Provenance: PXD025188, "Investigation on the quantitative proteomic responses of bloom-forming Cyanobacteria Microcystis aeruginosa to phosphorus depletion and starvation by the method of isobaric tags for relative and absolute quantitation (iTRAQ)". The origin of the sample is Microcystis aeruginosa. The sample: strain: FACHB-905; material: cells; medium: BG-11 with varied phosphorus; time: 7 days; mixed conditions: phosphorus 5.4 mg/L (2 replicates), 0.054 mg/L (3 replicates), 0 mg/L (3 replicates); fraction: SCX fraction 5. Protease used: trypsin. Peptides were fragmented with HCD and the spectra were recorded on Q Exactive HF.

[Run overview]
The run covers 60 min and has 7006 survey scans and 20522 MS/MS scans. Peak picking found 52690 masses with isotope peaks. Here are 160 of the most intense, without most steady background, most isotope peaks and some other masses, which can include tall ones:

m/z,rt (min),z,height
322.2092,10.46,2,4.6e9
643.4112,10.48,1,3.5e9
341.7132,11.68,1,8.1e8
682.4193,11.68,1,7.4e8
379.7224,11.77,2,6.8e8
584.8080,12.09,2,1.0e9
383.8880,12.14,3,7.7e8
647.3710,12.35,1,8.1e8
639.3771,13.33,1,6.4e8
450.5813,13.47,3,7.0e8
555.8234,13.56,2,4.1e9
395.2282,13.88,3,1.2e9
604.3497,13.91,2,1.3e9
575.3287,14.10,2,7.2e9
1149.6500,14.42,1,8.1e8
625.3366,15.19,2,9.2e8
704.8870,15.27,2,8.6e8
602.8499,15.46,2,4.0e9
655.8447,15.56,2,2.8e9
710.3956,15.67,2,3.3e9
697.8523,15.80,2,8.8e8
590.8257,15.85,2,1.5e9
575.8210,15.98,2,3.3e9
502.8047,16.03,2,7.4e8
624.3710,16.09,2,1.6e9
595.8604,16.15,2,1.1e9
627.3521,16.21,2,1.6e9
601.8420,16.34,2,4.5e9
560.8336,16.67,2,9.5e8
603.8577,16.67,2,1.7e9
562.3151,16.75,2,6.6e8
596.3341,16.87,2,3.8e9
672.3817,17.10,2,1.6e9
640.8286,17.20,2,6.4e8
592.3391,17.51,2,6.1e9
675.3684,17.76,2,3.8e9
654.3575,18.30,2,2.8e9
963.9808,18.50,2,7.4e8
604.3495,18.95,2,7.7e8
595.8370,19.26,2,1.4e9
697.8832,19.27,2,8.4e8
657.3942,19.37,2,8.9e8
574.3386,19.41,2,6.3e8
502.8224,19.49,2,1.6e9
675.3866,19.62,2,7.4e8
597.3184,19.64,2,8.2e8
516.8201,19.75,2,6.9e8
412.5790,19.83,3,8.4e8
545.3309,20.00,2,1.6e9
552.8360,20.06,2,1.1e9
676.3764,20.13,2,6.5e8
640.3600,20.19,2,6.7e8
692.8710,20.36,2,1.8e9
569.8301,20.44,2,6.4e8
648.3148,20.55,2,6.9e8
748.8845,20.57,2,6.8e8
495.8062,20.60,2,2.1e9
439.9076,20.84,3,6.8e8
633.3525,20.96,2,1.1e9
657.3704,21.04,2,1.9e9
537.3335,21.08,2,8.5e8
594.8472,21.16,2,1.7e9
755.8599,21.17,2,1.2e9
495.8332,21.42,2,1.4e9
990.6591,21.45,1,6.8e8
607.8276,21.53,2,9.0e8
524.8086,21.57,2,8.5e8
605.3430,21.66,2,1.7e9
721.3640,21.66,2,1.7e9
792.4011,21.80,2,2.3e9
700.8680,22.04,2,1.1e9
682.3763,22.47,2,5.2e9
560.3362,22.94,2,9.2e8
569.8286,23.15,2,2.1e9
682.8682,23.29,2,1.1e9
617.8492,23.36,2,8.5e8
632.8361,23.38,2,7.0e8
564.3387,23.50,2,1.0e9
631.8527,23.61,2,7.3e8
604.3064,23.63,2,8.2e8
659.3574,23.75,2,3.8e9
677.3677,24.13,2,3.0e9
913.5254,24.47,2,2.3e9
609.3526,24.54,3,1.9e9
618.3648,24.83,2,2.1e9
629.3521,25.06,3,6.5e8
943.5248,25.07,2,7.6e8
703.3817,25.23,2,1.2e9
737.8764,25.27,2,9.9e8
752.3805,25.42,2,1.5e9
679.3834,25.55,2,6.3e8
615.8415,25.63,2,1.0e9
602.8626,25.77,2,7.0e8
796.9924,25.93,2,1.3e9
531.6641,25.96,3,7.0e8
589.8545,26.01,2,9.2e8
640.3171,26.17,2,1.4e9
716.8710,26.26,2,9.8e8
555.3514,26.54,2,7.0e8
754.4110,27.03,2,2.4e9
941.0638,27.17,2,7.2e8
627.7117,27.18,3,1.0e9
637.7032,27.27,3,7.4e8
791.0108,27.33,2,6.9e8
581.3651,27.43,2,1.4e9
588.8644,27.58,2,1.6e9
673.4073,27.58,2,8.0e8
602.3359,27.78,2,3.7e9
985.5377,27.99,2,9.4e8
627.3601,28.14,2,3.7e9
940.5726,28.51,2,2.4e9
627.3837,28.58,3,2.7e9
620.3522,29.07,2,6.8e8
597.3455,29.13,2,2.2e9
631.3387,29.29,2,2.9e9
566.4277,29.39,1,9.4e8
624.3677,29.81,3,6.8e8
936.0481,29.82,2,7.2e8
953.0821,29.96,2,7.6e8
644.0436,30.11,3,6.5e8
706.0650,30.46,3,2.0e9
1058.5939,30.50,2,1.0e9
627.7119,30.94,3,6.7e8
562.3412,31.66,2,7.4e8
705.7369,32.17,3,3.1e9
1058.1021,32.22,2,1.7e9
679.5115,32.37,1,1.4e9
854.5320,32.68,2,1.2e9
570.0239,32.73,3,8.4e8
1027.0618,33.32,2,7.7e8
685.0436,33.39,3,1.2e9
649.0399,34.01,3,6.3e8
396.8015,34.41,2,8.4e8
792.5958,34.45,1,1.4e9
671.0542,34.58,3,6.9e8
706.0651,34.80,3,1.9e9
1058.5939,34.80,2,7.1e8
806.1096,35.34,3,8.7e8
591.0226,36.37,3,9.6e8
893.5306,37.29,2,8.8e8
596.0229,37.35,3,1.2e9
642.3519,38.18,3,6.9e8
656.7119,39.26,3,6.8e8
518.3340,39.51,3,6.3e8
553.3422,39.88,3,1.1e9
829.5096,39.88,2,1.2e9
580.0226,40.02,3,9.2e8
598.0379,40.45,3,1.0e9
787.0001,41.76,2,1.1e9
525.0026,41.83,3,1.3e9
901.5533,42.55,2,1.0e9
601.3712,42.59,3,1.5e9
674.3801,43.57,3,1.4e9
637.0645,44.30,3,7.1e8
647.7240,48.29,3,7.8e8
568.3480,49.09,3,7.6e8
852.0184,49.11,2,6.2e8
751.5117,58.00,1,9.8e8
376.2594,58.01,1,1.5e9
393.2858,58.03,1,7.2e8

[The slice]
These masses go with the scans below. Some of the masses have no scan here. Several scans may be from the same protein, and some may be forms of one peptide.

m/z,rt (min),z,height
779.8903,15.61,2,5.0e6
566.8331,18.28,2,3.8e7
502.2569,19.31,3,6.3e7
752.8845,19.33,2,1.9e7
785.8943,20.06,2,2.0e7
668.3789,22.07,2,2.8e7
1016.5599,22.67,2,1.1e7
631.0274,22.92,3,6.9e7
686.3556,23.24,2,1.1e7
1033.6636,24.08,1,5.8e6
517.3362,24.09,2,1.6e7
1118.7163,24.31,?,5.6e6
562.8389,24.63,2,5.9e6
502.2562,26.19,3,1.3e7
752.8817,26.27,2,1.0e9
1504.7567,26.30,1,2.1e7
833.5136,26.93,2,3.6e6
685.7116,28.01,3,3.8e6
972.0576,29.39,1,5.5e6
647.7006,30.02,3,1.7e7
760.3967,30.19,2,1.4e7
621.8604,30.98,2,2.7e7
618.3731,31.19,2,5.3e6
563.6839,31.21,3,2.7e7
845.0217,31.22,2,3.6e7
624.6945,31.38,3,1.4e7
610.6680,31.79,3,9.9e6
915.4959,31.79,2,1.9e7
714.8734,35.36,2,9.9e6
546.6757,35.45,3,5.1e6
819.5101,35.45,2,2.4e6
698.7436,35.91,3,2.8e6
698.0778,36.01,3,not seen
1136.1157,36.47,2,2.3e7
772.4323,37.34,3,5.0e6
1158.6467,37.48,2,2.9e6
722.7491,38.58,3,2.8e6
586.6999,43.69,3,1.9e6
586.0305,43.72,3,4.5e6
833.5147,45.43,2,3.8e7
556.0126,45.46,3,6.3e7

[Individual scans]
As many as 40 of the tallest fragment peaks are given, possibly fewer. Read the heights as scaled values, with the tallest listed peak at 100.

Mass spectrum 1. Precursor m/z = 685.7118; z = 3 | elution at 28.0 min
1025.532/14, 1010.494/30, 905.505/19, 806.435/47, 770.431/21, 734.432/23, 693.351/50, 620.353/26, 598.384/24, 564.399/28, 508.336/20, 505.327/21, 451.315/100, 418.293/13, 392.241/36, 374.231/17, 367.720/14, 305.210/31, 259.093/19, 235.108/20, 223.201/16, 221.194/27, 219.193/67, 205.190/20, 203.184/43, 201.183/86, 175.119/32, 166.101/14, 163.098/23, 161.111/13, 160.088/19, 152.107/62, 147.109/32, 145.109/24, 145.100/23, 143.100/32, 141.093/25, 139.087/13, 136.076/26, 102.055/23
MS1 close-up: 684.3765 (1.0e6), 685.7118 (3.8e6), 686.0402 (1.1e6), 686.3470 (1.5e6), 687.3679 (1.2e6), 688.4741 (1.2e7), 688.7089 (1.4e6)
Annotated peaks: y(1) at 451.315, y(2) at 508.336, y(4) at 734.432, y(4)++ at 367.720, b(4) at 693.351, b(5) at 806.435, b(6) at 905.505, y(3)-NH3 at 620.353, E immonium at 102.055, intact tag at 305.210
Proposed peptide: (+304.21)-MDAAIVVTESPEGK(+304.21) (0.90)
Protein: ornithine cyclodeaminase (MAE_40150, B0JQW8)

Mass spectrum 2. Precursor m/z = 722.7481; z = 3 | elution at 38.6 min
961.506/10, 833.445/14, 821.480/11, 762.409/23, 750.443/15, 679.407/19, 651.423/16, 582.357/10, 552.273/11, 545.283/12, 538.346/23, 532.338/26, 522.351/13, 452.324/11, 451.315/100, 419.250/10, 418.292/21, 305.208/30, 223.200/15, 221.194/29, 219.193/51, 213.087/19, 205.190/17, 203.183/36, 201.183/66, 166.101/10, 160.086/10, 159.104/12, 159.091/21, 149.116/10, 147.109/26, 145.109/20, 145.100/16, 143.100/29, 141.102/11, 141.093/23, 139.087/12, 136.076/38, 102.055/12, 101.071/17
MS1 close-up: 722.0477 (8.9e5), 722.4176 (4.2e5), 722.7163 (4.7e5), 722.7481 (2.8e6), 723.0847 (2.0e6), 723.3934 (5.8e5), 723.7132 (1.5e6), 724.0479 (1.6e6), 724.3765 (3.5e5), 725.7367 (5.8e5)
Annotated peaks: y(1) at 451.315, y(2) at 538.346, y(3) at 651.423, b(2) at 552.273, b(4) at 762.409, b(5) at 833.445, b(6) at 961.506, Q immonium at 101.071, E immonium at 102.055, intact tag at 305.208
Proposed peptide: (+304.21)-C(+57.02)SPLAQQIALELSK(+304.21) (0.99)
Protein: Uncharacterized protein (MAE_34750, B0JML2)

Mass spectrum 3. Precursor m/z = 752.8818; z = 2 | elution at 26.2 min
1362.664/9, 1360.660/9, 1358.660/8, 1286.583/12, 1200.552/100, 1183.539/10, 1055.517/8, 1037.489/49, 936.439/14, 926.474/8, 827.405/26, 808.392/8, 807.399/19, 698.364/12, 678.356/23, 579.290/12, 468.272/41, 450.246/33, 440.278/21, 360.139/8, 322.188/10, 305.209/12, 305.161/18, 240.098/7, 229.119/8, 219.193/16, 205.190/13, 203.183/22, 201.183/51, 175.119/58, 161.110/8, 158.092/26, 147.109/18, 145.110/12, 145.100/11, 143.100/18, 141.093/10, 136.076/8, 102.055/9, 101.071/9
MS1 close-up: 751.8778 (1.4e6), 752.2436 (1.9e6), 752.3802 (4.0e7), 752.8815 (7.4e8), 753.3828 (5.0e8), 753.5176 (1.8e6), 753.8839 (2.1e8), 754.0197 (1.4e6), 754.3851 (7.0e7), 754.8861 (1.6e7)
Annotated peaks: y(1) at 175.119, y(2) at 322.188, y(3) at 450.246, y(4) at 579.290, y(5) at 678.356, y(6) at 807.399, y(7) at 936.439, y(8) at 1037.489, b(1) at 468.272, b(3) at 698.364, b(4) at 827.405, b(5) at 926.474, b(6) at 1055.517, y(1)-NH3 at 158.092, y(2)-NH3 at 305.161, a(1) at 440.278, int(EV) at 229.119, int(TEE) at 360.139, Q immonium at 101.071, E immonium at 102.055, Y immonium at 136.076, intact tag at 305.209
Proposed peptide: (+304.21)-YTEEVEQFR (0.99)
Protein: Carboxysome shell protein CcmK (ccmK2, B0JVM3)

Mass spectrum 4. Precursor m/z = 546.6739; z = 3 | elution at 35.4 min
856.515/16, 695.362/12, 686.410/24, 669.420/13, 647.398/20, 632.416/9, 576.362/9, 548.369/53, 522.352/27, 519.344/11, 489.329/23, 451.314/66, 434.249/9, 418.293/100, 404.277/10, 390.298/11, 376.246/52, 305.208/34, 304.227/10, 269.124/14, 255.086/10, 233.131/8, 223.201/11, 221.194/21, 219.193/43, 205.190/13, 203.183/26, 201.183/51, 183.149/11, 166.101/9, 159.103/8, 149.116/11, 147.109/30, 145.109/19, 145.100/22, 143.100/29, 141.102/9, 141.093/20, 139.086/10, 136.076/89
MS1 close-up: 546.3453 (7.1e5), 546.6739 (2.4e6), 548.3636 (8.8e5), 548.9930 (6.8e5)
Annotated peaks: y(1) at 451.314, y(2) at 522.352, y(3) at 669.420, b(1) at 418.293, b(4) at 686.410, b(6) at 856.515, a(1) at 390.298, int(PGN) at 269.124, intact tag at 305.208
Proposed peptide: (+304.21)-LPGNLGLFAK(+304.21) (0.90)
Protein: Protein kinase domain-containing protein (MAE_19250, B0JXC0)

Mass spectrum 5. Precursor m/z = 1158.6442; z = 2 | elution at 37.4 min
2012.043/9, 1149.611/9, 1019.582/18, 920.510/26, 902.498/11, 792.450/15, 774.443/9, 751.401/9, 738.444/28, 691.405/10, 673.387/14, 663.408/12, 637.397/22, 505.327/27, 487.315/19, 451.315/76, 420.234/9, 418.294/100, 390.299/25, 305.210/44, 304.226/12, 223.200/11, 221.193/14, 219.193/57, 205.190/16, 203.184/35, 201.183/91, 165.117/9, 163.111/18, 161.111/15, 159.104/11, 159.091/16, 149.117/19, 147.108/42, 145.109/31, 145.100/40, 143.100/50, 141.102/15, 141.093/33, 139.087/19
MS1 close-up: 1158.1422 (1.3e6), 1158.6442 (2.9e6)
Annotated peaks: y(1) at 451.315, y(2) at 637.397, y(3) at 738.444, b(1) at 418.294, b(2) at 505.327, b(3) at 691.405, b(4) at 792.450, b(5) at 920.510, b(6) at 1019.582, b(2)-H2O at 487.315, b(3)-H2O at 673.387, b(4)-H2O at 774.443, b(5)-H2O at 902.498, a(1) at 390.299, a(3) at 663.408, W immonium at 159.091, intact tag at 305.210
Proposed peptide: (+304.21)-ISWTQVETGSAITWK(+304.21) via the M+1 peak (0.99)
Protein: Fe-S cluster assembly protein (sufB, B0JGC6)

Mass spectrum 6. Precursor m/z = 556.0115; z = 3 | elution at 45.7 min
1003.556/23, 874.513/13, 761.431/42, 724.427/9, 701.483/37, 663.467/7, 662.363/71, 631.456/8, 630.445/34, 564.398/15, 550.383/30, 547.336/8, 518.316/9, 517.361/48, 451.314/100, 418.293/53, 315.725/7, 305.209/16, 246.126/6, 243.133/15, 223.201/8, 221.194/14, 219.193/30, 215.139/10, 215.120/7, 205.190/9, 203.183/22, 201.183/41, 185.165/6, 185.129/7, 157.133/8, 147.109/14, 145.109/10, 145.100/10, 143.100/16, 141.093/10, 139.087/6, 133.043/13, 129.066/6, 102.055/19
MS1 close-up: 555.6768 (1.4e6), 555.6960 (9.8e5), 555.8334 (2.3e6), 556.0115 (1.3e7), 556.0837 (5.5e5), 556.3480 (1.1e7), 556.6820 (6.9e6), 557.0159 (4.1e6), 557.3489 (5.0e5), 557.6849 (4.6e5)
Annotated peaks: y(1) at 451.314, y(2) at 550.383, y(3) at 663.467, b(1) at 418.293, b(2) at 547.336, b(3) at 662.363, b(4) at 761.431, b(5) at 874.513, b(6) at 1003.556, int(LE-CO) at 215.139, int(LE) at 243.133, E immonium at 102.055, intact tag at 305.209
Proposed peptide: (+304.21)-LEDVLEIVK(+304.21) (0.99)
Protein: Tryptophan synthase alpha chain (trpA, B0JXU3)

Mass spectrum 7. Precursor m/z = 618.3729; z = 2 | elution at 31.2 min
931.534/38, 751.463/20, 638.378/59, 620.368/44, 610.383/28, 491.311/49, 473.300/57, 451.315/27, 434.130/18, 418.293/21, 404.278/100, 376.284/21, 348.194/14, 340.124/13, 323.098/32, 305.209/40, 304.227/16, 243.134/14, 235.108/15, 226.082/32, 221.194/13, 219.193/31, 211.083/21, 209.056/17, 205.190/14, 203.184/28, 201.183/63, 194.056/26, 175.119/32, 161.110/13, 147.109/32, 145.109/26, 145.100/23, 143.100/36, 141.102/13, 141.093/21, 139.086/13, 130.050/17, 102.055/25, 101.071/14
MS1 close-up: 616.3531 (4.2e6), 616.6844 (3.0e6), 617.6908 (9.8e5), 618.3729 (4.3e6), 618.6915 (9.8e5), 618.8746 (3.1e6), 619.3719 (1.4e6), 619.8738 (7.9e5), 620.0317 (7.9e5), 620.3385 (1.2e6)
Annotated peaks: y(1) at 175.119, Q immonium at 101.071
Proposed peptide: (+304.21)-MQAILLSR (0.60)
Protein: Uncharacterized protein (MAE_39590, B0JQR2), if the peptide is right

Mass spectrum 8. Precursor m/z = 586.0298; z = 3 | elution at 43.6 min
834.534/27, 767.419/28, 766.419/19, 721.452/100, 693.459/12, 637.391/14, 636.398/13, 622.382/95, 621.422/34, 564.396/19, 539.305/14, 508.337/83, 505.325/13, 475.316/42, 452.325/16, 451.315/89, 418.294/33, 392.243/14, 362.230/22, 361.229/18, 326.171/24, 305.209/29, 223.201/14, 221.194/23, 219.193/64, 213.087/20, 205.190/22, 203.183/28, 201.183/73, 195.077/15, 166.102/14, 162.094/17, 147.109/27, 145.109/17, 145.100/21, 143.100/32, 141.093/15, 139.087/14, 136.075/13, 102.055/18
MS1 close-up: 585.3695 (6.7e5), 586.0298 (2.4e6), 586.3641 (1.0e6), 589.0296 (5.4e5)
Annotated peaks: y(1) at 451.315, y(2) at 508.337, y(3) at 621.422, b(1) at 362.230, b(2) at 475.316, b(3) at 622.382, b(4) at 721.452, b(5) at 834.534, a(4) at 693.459, E immonium at 102.055, intact tag at 305.209
Proposed peptide: (+304.21)-GLFVLETAIGK(+304.21) (0.99)
Protein: Putative phosphatidylserine decarboxylase (MAE_51980, B0JXY2)

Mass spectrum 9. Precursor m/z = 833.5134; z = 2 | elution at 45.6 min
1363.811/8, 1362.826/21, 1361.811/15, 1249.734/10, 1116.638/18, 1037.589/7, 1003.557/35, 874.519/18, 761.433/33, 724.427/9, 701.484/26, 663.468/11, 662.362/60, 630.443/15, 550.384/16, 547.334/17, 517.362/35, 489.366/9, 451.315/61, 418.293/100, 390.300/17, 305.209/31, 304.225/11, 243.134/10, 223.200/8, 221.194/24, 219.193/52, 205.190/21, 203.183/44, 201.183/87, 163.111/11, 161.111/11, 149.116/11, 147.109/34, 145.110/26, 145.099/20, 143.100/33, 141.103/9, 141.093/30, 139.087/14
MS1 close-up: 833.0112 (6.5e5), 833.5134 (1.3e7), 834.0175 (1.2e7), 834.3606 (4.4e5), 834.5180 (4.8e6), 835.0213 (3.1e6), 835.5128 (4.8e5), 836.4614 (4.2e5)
Same neutral mass as scan 6, at another charge and at about the same time. Recurring here: that scan's b(2), b(3), b(4), b(5), b(6), y(1), y(2) and y(3).
Annotated peaks: y(1) at 451.315, y(2) at 550.384, y(3) at 663.468, b(1) at 418.293, b(2) at 547.334, b(3) at 662.362, b(4) at 761.433, b(5) at 874.519, b(6) at 1003.557, b(7) at 1116.638, a(1) at 390.300, intact tag at 305.209
Proposed peptide: (+304.21)-LEDVLEIVK(+304.21) (0.99)
Protein: Tryptophan synthase alpha chain (trpA, B0JXU3)

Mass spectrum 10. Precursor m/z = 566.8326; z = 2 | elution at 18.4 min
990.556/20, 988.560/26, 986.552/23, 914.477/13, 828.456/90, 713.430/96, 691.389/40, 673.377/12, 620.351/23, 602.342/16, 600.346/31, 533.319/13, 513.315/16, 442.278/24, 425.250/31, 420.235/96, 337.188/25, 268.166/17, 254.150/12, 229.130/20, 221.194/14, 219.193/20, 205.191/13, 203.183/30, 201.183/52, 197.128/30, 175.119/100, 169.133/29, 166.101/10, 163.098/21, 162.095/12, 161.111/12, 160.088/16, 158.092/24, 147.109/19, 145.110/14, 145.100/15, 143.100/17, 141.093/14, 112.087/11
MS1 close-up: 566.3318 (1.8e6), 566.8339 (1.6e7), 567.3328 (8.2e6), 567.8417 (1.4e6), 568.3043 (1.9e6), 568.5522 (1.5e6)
Annotated peaks: y(1) at 175.119, y(4) at 442.278, y(5) at 513.315, y(6) at 600.346, y(7) at 713.430, b(1) at 420.235, b(2) at 533.319, b(3) at 620.351, b(4) at 691.389, y(1)-NH3 at 158.092, y(2)-NH3 at 229.130, y(4)-NH3 at 425.250, b(3)-H2O at 602.342, b(4)-H2O at 673.377, int(PV-CO) at 169.133, int(PV) at 197.128, int(APV) at 268.166, R-NH3 immonium at 112.087
Proposed peptide: (+304.21)-DLSAPVAR (0.99)
Protein: Thiosulfate sulfurtransferase (MAE_59020, B0JJ16)

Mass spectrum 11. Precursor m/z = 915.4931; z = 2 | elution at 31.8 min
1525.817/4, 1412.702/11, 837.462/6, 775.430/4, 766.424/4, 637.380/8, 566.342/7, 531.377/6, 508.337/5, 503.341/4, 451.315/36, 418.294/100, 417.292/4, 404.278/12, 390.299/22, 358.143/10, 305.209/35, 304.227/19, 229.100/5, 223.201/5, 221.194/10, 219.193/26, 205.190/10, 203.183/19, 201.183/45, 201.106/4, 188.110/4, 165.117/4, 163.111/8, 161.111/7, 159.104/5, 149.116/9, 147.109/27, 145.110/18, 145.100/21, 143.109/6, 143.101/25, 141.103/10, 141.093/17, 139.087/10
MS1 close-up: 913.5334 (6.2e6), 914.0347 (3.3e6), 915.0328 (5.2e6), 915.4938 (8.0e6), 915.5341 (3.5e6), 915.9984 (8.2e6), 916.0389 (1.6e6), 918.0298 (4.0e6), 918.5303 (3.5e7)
Annotated peaks: y(1) at 451.315, y(2) at 566.342, y(3) at 637.380, y(4) at 766.424, y(5) at 837.462, y(10) at 1412.702, b(1) at 418.294, b(4) at 775.430, a(1) at 390.299, int(PME) at 358.143, intact tag at 305.209
Proposed peptide: (+304.21)-LPMEFAAEADK(+304.21) (0.99)
Protein: Fe-S cluster assembly protein (sufB, B0JGC6)

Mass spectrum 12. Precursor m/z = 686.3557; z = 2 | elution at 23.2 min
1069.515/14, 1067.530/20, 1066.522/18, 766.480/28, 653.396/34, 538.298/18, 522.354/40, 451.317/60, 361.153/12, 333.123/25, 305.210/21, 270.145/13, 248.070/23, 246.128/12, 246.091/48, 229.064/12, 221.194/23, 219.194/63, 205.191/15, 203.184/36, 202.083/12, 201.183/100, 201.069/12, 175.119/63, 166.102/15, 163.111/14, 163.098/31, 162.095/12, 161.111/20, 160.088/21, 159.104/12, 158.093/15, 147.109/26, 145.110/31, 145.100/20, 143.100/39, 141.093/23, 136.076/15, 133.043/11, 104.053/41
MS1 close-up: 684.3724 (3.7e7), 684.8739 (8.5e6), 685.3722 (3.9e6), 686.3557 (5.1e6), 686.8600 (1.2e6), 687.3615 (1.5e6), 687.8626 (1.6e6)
Annotated peaks: y(1) at 451.317, y(2) at 522.354, y(3) at 653.396, y(4) at 766.480, b(2) at 246.091, b(3) at 333.123, b(2)-NH3 at 229.064, int(SC(+57.02)I) at 361.153, M immonium at 104.053, C(cam) immonium at 133.043, intact tag at 305.210
Proposed peptide: MNSC(+57.02)ILMAK(+304.21) (0.99)
Protein: Single-stranded DNA-binding protein (MAE_37950, B0JPP3)

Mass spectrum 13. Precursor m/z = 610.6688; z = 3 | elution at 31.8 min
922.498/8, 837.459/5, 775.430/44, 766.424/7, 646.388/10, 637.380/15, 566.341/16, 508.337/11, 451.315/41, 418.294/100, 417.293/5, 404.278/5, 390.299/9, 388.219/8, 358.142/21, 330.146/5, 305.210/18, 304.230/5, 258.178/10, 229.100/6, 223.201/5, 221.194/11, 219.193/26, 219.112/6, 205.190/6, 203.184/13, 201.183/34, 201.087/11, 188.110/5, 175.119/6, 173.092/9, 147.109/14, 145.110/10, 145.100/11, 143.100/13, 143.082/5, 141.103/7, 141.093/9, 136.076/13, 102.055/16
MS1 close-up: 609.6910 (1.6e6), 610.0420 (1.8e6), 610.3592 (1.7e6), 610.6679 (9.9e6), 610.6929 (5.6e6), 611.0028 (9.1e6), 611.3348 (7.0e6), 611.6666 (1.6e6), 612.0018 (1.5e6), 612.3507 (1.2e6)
The same neutral mass as scan 11, at another charge and at about the same time. Shared peaks include scan 11's b(1), b(4), y(1), y(2), y(3), y(4) and y(5).
Annotated peaks: y(1) at 451.315, y(2) at 566.341, y(3) at 637.380, y(4) at 766.424, y(5) at 837.459, b(1) at 418.294, b(3) at 646.388, b(4) at 775.430, b(5) at 922.498, a(1) at 390.299, int(AA) at 143.082, int(AE-CO) at 173.092, int(AE) at 201.087, int(FA) at 219.112, int(PM) at 229.100, int(PME) at 358.142, E immonium at 102.055, intact tag at 305.210
Proposed peptide: (+304.21)-LPMEFAAEADK(+304.21) (0.99)
Protein: Fe-S cluster assembly protein (sufB, B0JGC6)

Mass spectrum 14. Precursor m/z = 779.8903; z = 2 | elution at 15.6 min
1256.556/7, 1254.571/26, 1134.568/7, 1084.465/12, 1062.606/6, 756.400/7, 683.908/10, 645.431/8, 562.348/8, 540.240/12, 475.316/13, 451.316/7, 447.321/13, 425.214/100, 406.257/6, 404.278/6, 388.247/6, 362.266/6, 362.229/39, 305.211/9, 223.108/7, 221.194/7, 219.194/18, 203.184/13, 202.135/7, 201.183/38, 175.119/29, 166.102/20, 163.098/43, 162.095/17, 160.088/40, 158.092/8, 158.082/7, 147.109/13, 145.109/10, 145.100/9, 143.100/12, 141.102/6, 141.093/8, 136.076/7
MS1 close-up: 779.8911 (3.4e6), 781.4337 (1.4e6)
Annotated peaks: y(1) at 175.119, y(3) at 425.214, y(4) at 540.240, y(10) at 1084.465, b(2) at 475.316, b(3) at 562.348, b(9) at 1134.568, y(1)-NH3 at 158.092, a(2) at 447.321, Y immonium at 136.076, intact tag at 305.211
Proposed peptide: (+304.21)-GISAGNSQN(+0.98)SYR (0.99)
Protein: Fe-S cluster assembly protein (sufB, B0JGC6)

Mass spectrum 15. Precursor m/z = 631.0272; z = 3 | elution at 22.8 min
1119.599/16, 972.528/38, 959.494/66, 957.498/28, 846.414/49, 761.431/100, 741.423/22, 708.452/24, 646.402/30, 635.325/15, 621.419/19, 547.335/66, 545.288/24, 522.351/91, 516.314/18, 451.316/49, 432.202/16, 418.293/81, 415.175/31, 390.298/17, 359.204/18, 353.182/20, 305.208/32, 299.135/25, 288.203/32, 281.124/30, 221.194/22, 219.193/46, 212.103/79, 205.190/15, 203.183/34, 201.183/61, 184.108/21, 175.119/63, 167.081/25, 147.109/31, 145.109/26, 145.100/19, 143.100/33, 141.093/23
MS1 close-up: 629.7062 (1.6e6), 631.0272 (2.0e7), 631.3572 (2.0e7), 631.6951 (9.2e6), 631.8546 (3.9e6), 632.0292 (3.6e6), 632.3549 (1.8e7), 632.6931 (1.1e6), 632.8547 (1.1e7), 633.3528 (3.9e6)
Annotated peaks: no ion series assigned
Proposed peptide: unidentified

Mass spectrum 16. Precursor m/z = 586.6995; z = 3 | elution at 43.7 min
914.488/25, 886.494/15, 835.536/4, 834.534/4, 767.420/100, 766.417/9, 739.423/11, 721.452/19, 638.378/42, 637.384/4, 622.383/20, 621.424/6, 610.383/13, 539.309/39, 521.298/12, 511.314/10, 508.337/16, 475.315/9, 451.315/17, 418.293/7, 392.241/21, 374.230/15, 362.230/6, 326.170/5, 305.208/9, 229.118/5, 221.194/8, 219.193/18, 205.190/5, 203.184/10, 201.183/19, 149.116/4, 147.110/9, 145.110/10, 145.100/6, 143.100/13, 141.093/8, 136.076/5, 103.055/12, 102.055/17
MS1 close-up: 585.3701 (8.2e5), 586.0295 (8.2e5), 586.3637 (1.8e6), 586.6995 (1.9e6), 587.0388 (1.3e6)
Annotated peaks: y(1) at 451.315, y(2) at 508.337, y(3) at 621.424, b(1) at 362.230, b(2) at 475.315, b(3) at 622.383, b(4) at 721.452, b(5) at 834.534, E immonium at 102.055, intact tag at 305.208, b(5) isotope at 835.536
Proposed peptide: (+304.21)-GLFVLETAIGK(+304.21) via the M+2 peak (0.99)
Protein: Putative phosphatidylserine decarboxylase (MAE_51980, B0JXY2)

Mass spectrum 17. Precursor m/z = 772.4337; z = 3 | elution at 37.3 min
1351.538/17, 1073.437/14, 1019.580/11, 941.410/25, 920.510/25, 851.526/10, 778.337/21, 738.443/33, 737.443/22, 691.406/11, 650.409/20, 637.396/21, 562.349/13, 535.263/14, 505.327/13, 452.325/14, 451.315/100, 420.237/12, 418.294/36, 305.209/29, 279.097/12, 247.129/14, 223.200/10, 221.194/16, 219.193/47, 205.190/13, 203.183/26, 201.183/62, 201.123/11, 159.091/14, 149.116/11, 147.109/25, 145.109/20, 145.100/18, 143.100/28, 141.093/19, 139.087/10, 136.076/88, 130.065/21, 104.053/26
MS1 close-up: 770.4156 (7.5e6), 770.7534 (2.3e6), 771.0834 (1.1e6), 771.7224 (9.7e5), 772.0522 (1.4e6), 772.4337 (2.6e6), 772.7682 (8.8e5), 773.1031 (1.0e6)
Annotated peaks: y(1) at 451.315, y(2) at 637.396, y(3) at 738.443, y(4) at 851.526, b(1) at 418.294, b(2) at 505.327, b(3) at 691.406, b(5) at 920.510, b(6) at 1019.580, W immonium at 159.091, intact tag at 305.209
Proposed peptide: (+304.21)-ISWTQVETGSAITWK(+304.21) (0.99)
Protein: Fe-S cluster assembly protein (sufB, B0JGC6)

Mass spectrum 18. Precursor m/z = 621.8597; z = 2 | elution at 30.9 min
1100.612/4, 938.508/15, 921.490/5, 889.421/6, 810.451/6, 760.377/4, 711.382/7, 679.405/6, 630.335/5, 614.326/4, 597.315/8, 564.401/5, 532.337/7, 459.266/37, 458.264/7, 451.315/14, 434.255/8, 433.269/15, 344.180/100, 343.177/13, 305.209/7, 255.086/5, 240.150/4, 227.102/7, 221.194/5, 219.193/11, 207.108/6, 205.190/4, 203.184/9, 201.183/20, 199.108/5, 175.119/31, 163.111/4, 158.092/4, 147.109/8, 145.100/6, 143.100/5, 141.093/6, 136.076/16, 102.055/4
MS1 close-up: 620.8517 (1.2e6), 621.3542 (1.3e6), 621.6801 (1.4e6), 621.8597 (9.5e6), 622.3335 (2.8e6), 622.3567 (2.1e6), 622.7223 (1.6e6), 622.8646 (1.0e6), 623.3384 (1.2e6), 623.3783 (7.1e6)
Annotated peaks: y(1) at 175.119, y(5) at 711.382, y(6) at 810.451, b(1) at 433.269, b(2) at 532.337, b(3) at 679.405, y(1)-NH3 at 158.092, E immonium at 102.055
Proposed peptide: (+304.21)-QVFLFER (0.95)
Protein: RNA polymerase sigma factor SigA (sigA, B0JGK3)

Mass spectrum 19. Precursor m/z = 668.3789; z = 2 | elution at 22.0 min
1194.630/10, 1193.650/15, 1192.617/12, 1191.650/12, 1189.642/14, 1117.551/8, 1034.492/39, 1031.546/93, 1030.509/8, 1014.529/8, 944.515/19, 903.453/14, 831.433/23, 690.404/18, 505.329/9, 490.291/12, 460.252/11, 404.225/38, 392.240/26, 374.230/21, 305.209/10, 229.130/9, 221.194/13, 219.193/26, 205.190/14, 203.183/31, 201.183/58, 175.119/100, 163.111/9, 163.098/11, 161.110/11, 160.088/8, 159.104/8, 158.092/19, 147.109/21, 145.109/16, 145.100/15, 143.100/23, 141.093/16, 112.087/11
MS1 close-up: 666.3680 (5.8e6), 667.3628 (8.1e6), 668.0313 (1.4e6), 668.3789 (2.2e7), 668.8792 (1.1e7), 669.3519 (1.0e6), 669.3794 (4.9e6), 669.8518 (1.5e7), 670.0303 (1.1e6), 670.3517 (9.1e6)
Annotated peaks: y(1) at 175.119, y(4) at 404.225, y(8) at 831.433, y(9) at 944.515, b(1) at 392.240, b(2) at 505.329, b(4) at 690.404, y(1)-NH3 at 158.092, y(2)-NH3 at 229.130, R-NH3 immonium at 112.087
Proposed peptide: (+304.21)-SLANLEGTAR (0.99)
Protein: Protein kinase domain-containing protein (MAE_19250, B0JXC0)

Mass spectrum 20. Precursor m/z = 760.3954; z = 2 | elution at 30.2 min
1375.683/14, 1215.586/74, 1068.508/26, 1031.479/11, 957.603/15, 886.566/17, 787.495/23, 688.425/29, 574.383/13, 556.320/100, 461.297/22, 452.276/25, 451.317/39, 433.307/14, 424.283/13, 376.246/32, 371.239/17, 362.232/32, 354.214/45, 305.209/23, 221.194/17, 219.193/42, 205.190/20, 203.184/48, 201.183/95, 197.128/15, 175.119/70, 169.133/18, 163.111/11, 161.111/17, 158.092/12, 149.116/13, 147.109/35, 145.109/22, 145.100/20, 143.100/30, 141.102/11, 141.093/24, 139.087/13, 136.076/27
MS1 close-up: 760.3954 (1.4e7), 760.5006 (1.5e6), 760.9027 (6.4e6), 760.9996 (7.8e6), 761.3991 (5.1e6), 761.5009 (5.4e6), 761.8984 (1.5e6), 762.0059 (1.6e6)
Annotated peaks: y(1) at 175.119, y(3) at 371.239, y(5) at 556.320, y(9) at 1068.508, b(1) at 452.276, y(1)-NH3 at 158.092, y(3)-NH3 at 354.214, a(1) at 424.283, Y immonium at 136.076, intact tag at 305.209
Proposed peptide: (+304.21)-FSYFDGQPVR (0.60)
Protein: inositol-phosphate phosphatase (MAE_12590, B0JT37), if the peptide is right
Probable second peptide in the scan: (+304.21)-GVLNVVAIK(+304.21), charge 2, m/z 761.00; its peaks: y(1) at 451.317, b(3) at 574.383, b(4) at 688.425, b(5) at 787.495, b(6) at 886.566, b(7) at 957.603

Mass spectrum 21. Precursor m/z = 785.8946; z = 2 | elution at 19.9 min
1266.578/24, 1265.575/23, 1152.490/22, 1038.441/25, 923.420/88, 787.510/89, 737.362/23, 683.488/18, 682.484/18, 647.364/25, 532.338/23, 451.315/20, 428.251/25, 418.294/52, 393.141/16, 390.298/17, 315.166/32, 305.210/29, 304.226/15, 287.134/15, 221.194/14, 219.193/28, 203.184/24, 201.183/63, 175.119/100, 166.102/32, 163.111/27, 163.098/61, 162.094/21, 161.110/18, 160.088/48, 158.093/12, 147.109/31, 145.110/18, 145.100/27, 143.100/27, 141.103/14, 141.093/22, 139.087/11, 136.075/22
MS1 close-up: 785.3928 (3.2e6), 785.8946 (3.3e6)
Annotated peaks: y(1) at 175.119, y(6) at 737.362, y(8) at 923.420, y(9) at 1038.441, y(10) at 1152.490, b(1) at 418.294, b(2) at 532.338, b(3) at 647.364, y(1)-NH3 at 158.093, y(2)-NH3 at 287.134, a(1) at 390.298, intact tag at 305.210
Proposed peptide: (+304.21)-INN(+0.98)GETGQFER via the M+1 peak (0.90)
Protein: Fe-S cluster assembly protein (sufB, B0JGC6)

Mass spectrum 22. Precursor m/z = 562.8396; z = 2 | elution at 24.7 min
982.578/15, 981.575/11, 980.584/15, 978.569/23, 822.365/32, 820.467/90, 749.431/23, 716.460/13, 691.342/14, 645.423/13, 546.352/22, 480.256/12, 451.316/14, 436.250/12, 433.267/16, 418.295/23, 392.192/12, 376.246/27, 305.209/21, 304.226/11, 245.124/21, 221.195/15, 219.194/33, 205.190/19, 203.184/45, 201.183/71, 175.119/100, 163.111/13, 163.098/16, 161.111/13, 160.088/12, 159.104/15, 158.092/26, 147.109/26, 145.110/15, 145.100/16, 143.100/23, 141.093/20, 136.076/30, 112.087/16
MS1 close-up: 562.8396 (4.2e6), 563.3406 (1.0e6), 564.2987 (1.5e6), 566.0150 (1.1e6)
Annotated peaks: y(1) at 175.119, y(4) at 480.256, y(7) at 749.431, b(1) at 376.246, b(2) at 433.267, b(3) at 546.352, b(4) at 645.423, b(5) at 716.460, y(1)-NH3 at 158.092, y(2)-NH3 at 245.124, y(3)-NH3 at 392.192, R-NH3 immonium at 112.087
Proposed peptide: (+304.21)-AGLVAFSR (0.99)
Protein: Short-chain dehydrogenase/reductase (MAE_36040, B0JNJ6)

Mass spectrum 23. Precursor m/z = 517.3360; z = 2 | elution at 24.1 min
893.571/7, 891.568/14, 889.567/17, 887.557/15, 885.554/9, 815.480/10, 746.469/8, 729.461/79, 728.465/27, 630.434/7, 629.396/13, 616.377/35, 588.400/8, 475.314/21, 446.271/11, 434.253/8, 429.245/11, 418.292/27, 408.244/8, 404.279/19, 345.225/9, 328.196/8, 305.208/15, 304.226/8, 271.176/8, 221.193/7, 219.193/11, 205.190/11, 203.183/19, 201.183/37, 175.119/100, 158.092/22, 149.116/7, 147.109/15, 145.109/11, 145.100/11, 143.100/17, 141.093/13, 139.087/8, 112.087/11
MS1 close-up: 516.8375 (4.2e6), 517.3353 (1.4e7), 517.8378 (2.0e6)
Annotated peaks: y(1) at 175.119, y(3) at 345.225, y(4) at 446.271, b(1) at 404.279, b(2) at 475.314, b(3) at 588.400, b(5) at 746.469, y(1)-NH3 at 158.092, y(2)-NH3 at 271.176, y(3)-NH3 at 328.196, y(4)-NH3 at 429.245, b(5)-H2O at 728.465, R-NH3 immonium at 112.087
Proposed peptide: (+304.21)-VAITGLR (0.99)
Protein: ABC-transporter ATP-binding protein (MAE_35850, B0JNH7)

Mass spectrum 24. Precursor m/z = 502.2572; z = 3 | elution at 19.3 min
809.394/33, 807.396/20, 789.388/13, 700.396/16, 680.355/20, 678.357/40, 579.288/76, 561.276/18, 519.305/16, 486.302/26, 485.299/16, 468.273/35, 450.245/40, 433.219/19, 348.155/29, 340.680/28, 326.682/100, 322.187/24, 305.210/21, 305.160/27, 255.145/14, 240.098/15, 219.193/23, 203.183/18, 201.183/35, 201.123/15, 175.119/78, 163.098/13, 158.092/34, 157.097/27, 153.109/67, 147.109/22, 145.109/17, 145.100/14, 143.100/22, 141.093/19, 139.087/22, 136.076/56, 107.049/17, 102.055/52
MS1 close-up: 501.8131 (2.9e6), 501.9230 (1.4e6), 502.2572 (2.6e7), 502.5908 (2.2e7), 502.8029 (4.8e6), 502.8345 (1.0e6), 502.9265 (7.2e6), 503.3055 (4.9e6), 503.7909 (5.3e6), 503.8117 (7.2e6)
The same neutral mass as scan 3, at another charge, but 7 min earlier. Shared peaks include scan 3's b(1), y(1), y(2), y(3), y(4), y(5) and y(6).
Annotated peaks: y(1) at 175.119, y(2) at 322.187, y(3) at 450.245, y(4) at 579.288, y(5) at 678.357, y(6) at 807.396, b(1) at 468.273, y(1)-NH3 at 158.092, y(2)-NH3 at 305.160, y(3)-NH3 at 433.219, y(4)-H2O at 561.276, y(6)-H2O at 789.388, b(3)-H2O at 680.355, b(4)-H2O at 809.394, E immonium at 102.055, Y immonium at 136.076, intact tag at 305.210
Proposed peptide: (+304.21)-YTEEVEQFR (0.99)
Protein: Carboxysome shell protein CcmK (ccmK2, B0JVM3)

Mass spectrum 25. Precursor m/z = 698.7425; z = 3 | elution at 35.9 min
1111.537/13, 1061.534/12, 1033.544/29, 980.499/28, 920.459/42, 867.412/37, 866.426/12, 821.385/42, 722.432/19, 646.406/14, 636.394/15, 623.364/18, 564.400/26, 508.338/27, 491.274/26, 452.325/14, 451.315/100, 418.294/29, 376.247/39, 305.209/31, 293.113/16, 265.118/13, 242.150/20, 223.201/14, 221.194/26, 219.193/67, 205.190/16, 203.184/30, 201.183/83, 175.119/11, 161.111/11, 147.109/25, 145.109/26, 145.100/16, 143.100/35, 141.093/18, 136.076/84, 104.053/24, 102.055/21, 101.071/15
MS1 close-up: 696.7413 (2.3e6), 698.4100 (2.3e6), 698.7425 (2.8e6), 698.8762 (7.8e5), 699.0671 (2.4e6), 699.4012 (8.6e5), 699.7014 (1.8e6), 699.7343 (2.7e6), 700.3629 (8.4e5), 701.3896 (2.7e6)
Annotated peaks: no ion series assigned
Proposed peptide: no peptide assigned

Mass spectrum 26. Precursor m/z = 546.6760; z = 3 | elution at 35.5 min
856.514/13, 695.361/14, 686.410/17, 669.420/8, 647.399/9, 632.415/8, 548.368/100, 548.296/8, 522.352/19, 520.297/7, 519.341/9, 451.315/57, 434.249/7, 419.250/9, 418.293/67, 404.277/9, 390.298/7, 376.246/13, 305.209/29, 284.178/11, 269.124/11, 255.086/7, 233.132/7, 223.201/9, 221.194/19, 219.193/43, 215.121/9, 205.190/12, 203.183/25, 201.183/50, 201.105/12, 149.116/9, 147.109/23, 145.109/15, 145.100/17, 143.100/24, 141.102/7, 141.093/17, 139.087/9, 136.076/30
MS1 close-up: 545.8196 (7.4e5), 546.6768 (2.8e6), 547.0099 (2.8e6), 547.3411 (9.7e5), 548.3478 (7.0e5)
The same precursor as scan 4 and at about the same time. The peaks in common include scan 4's b(1), b(4), b(6), y(1), y(2) and y(3).
Annotated peaks: y(1) at 451.315, y(2) at 522.352, y(3) at 669.420, b(1) at 418.293, b(4) at 686.410, b(6) at 856.514, a(1) at 390.298, int(PGN) at 269.124, intact tag at 305.209
Proposed peptide: (+304.21)-LPGNLGLFAK(+304.21) (0.99)
Protein: Protein kinase domain-containing protein (MAE_19250, B0JXC0)

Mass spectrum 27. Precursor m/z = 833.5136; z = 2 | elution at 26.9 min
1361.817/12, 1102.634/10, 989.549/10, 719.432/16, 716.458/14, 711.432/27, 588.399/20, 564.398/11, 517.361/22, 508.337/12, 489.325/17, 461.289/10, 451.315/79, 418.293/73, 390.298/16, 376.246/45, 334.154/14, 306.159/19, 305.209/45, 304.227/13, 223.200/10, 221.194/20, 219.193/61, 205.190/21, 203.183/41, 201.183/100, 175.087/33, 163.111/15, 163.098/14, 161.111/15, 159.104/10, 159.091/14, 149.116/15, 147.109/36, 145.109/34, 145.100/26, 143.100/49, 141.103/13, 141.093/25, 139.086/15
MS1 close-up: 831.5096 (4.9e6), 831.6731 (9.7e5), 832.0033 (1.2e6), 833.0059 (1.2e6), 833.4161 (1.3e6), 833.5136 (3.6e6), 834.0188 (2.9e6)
Annotated peaks: y(1) at 451.315, y(2) at 564.398, b(1) at 418.293, b(2) at 517.361, b(3) at 588.399, b(4) at 716.458, b(7) at 989.549, b(8) at 1102.634, a(1) at 390.298, intact tag at 305.209
Proposed peptide: (+304.21)-IVAQDSALIK(+304.21) (0.90)
Protein: Protein kinase domain-containing protein (MAE_19250, B0JXC0)

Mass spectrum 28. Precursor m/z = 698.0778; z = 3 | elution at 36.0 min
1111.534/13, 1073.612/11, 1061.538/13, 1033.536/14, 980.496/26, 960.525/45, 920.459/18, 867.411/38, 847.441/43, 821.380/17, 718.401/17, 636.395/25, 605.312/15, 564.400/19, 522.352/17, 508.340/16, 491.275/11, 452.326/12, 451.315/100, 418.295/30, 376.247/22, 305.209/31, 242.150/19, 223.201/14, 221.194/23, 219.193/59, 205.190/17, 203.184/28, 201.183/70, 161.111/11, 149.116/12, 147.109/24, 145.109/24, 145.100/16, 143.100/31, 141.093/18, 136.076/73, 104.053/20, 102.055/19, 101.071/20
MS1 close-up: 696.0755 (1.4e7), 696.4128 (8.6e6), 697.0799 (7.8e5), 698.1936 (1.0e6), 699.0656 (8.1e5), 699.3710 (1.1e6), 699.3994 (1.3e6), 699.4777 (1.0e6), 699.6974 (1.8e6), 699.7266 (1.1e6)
Annotated peaks: y(1) at 451.315, y(2) at 522.352, y(3) at 636.395, b(1) at 418.295, b(4) at 718.401, b(5) at 847.441, b(6) at 960.525, b(7) at 1073.612, Q immonium at 101.071, E immonium at 102.055, intact tag at 305.209
Proposed peptide: (+304.21)-LANDEIIQAAINAK(+304.21) (0.99)
Protein: Radical SAM core domain-containing protein (MAE_24200, B0JH90)

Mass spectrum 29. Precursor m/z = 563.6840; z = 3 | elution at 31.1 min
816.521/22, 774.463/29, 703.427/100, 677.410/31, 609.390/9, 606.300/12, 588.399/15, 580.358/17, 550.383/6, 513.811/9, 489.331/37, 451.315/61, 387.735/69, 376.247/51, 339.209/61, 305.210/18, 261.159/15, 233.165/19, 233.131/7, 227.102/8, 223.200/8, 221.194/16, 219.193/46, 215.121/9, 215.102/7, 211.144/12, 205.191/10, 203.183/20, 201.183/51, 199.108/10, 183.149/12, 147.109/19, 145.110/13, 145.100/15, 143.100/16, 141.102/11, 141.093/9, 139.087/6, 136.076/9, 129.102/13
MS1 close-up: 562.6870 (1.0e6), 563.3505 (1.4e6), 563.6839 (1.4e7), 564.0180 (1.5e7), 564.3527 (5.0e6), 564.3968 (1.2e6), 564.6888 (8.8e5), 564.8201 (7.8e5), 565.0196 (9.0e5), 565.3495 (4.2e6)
Annotated peaks: y(1) at 451.315, y(2) at 580.358, y(3) at 677.410, y(3)++ at 339.209, y(4) at 774.463, y(4)++ at 387.735, b(1) at 376.247, b(2) at 489.331, b(3) at 588.399, b(4) at 703.427, int(PE-CO) at 199.108, int(VD) at 215.102, int(PE) at 227.102, intact tag at 305.210
Proposed peptide: (+304.21)-ALVDLVPPEK(+304.21) (0.99)
Protein: ornithine cyclodeaminase (MAE_40150, B0JQW8)

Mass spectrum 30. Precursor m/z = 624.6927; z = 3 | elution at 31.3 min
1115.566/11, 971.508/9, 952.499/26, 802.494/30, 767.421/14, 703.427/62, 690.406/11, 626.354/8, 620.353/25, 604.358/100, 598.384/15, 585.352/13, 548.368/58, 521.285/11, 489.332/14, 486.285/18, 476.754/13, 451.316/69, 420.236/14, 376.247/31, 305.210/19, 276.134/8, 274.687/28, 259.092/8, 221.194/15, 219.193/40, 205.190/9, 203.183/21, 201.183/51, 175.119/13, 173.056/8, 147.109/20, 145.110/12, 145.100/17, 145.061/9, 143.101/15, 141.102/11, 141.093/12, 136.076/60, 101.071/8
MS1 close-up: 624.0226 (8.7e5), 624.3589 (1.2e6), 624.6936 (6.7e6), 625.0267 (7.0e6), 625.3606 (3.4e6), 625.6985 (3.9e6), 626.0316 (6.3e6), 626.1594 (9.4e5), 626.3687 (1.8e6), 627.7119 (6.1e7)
Annotated peaks: y(1) at 451.316, y(2) at 598.384, y(7) at 971.508, b(1) at 376.247, b(2) at 489.332, b(3) at 604.358, b(4) at 703.427, b(5) at 802.494, intact tag at 305.210
Proposed peptide: (+304.21)-ALDVVVGN(+0.98)GGSFK(+304.21) (0.95)
Protein: ornithine cyclodeaminase (MAE_40150, B0JQW8)

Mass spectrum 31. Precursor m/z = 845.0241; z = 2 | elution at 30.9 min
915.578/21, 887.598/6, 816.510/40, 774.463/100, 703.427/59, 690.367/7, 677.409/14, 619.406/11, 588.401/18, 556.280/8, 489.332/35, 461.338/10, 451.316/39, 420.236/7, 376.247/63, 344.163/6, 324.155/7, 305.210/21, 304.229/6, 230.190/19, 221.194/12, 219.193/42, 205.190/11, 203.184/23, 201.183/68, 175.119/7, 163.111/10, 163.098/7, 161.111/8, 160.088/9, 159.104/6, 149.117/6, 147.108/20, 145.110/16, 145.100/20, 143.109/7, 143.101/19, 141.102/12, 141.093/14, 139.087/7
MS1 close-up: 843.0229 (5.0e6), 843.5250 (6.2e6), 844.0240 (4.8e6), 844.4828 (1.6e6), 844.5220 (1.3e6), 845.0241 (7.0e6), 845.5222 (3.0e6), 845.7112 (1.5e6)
Same neutral mass as scan 29, in a different charge state and at about the same time. Shared peaks include that scan's b(1), b(2), b(3), b(4), y(1), y(3) and y(4).
Annotated peaks: y(1) at 451.316, y(3) at 677.409, y(4) at 774.463, b(1) at 376.247, b(2) at 489.332, b(3) at 588.401, b(4) at 703.427, b(5) at 816.510, b(6) at 915.578, a(2) at 461.338, int(PPE) at 324.155, intact tag at 305.210
Proposed peptide: (+304.21)-ALVDLVPPEK(+304.21) (0.99)
Protein: ornithine cyclodeaminase (MAE_40150, B0JQW8)

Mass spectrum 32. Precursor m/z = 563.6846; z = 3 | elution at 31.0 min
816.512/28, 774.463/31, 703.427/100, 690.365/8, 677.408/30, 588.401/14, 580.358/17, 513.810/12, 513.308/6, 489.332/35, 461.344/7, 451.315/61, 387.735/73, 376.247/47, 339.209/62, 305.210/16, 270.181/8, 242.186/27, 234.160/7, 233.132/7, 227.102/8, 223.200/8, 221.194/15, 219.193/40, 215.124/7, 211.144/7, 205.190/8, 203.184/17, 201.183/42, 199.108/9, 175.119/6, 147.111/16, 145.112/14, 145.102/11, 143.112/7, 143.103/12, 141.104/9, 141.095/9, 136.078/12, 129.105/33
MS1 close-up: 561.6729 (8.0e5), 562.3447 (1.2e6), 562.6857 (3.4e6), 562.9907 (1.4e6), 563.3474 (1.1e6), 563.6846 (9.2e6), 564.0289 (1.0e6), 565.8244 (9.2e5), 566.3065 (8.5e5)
The same neutral mass as scan 31, in a different charge state and at about the same time. The peaks in common include that scan's b(1), b(2), b(3), b(4), b(5), y(1), y(3) and y(4).
Annotated peaks: y(1) at 451.315, y(2) at 580.358, y(3) at 677.408, y(3)++ at 339.209, y(4) at 774.463, y(4)++ at 387.735, b(1) at 376.247, b(2) at 489.332, b(3) at 588.401, b(4) at 703.427, b(5) at 816.512, int(PE-CO) at 199.108, int(PE) at 227.102, intact tag at 305.210
Proposed peptide: (+304.21)-ALVDLVPPEK(+304.21) (0.99)
Protein: ornithine cyclodeaminase (MAE_40150, B0JQW8)

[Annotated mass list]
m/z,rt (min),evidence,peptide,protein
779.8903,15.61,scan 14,(+304.21)-GISAGNSQN(+0.98)SYR,sufB
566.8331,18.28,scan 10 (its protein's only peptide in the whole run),(+304.21)-DLSAPVAR,Thiosulfate sulfurtransferase (B0JJ16) (rests on one peptide)
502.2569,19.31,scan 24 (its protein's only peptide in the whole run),(+304.21)-YTEEVEQFR,ccmK2 (rests on one peptide)
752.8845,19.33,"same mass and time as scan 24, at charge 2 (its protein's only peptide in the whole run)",(+304.21)-YTEEVEQFR,ccmK2 (rests on one peptide)
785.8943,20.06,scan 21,(+304.21)-INN(+0.98)GETGQFER via the M+1 peak,sufB
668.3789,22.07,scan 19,(+304.21)-SLANLEGTAR,Protein kinase domain-containing protein (B0JXC0)
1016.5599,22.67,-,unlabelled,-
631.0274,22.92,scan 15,unlabelled,-
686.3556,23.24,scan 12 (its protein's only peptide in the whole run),MNSC(+57.02)ILMAK(+304.21),Single-stranded DNA-binding protein (B0JPP3) (rests on one peptide)
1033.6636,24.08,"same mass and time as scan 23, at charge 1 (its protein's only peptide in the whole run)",(+304.21)-VAITGLR,ABC-transporter ATP-binding protein (B0JNH7) (rests on one peptide)
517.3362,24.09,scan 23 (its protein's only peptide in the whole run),(+304.21)-VAITGLR,ABC-transporter ATP-binding protein (B0JNH7) (rests on one peptide)
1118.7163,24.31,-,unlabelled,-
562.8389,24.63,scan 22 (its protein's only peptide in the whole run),(+304.21)-AGLVAFSR,Short-chain dehydrogenase/reductase (B0JNJ6) (rests on one peptide)
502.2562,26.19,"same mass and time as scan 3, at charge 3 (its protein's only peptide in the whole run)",(+304.21)-YTEEVEQFR,ccmK2 (rests on one peptide)
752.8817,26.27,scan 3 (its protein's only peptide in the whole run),(+304.21)-YTEEVEQFR,ccmK2 (rests on one peptide)
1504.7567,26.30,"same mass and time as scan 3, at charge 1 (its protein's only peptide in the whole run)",(+304.21)-YTEEVEQFR,ccmK2 (rests on one peptide)
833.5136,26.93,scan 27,(+304.21)-IVAQDSALIK(+304.21),Protein kinase domain-containing protein (B0JXC0)
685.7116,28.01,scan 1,(+304.21)-MDAAIVVTESPEGK(+304.21),ornithine cyclodeaminase (B0JQW8)
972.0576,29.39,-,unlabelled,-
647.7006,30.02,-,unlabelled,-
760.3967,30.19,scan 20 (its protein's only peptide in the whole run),(+304.21)-FSYFDGQPVR (uncertain),"inositol-phosphate phosphatase (B0JT37), if the peptide is right (rests on one peptide)"
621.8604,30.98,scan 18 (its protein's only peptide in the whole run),(+304.21)-QVFLFER,sigA (rests on one peptide)
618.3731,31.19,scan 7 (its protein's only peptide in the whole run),(+304.21)-MQAILLSR (uncertain),"Uncharacterized protein (B0JQR2), if the peptide is right (rests on one peptide)"
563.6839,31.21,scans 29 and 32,(+304.21)-ALVDLVPPEK(+304.21),ornithine cyclodeaminase (B0JQW8)
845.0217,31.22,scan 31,(+304.21)-ALVDLVPPEK(+304.21),ornithine cyclodeaminase (B0JQW8)
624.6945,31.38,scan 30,(+304.21)-ALDVVVGN(+0.98)GGSFK(+304.21),ornithine cyclodeaminase (B0JQW8)
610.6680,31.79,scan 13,(+304.21)-LPMEFAAEADK(+304.21),sufB
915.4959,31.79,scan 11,(+304.21)-LPMEFAAEADK(+304.21),sufB
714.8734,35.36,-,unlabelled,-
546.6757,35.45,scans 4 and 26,(+304.21)-LPGNLGLFAK(+304.21),Protein kinase domain-containing protein (B0JXC0)
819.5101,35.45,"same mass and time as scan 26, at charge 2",(+304.21)-LPGNLGLFAK(+304.21),Protein kinase domain-containing protein (B0JXC0)
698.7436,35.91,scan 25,unlabelled,-
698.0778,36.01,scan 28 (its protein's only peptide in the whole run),(+304.21)-LANDEIIQAAINAK(+304.21),Radical SAM core domain-containing protein (B0JH90) (rests on one peptide)
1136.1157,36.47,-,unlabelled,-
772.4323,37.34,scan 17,(+304.21)-ISWTQVETGSAITWK(+304.21),sufB
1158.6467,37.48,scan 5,(+304.21)-ISWTQVETGSAITWK(+304.21) via the M+1 peak,sufB
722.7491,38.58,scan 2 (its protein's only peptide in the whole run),(+304.21)-C(+57.02)SPLAQQIALELSK(+304.21),Uncharacterized protein (B0JML2) (rests on one peptide)
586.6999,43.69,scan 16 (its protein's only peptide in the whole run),(+304.21)-GLFVLETAIGK(+304.21) via the M+2 peak,Putative phosphatidylserine decarboxylase (B0JXY2) (rests on one peptide)
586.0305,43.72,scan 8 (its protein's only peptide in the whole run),(+304.21)-GLFVLETAIGK(+304.21),Putative phosphatidylserine decarboxylase (B0JXY2) (rests on one peptide)
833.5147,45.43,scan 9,(+304.21)-LEDVLEIVK(+304.21),trpA
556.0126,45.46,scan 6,(+304.21)-LEDVLEIVK(+304.21),trpA

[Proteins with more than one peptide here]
- Scans 1, 29, 30, 31 and 32: 3 peptides of ornithine cyclodeaminase (MAE_40150, B0JQW8). These scans cover residues 52-61, 303-315 and 404-417 of its 703 residues.
- Scans 4, 19, 26 and 27: 3 peptides of Protein kinase domain-containing protein (MAE_19250, B0JXC0). These scans cover residues 149-158 and 390-409 of its 549 residues.
- Scans 5, 11, 13, 14, 17 and 21: 4 peptides of Fe-S cluster assembly protein (sufB, B0JGC6). These scans cover residues 211-221, 299-313, 361-372 and 459-469 of its 480 residues.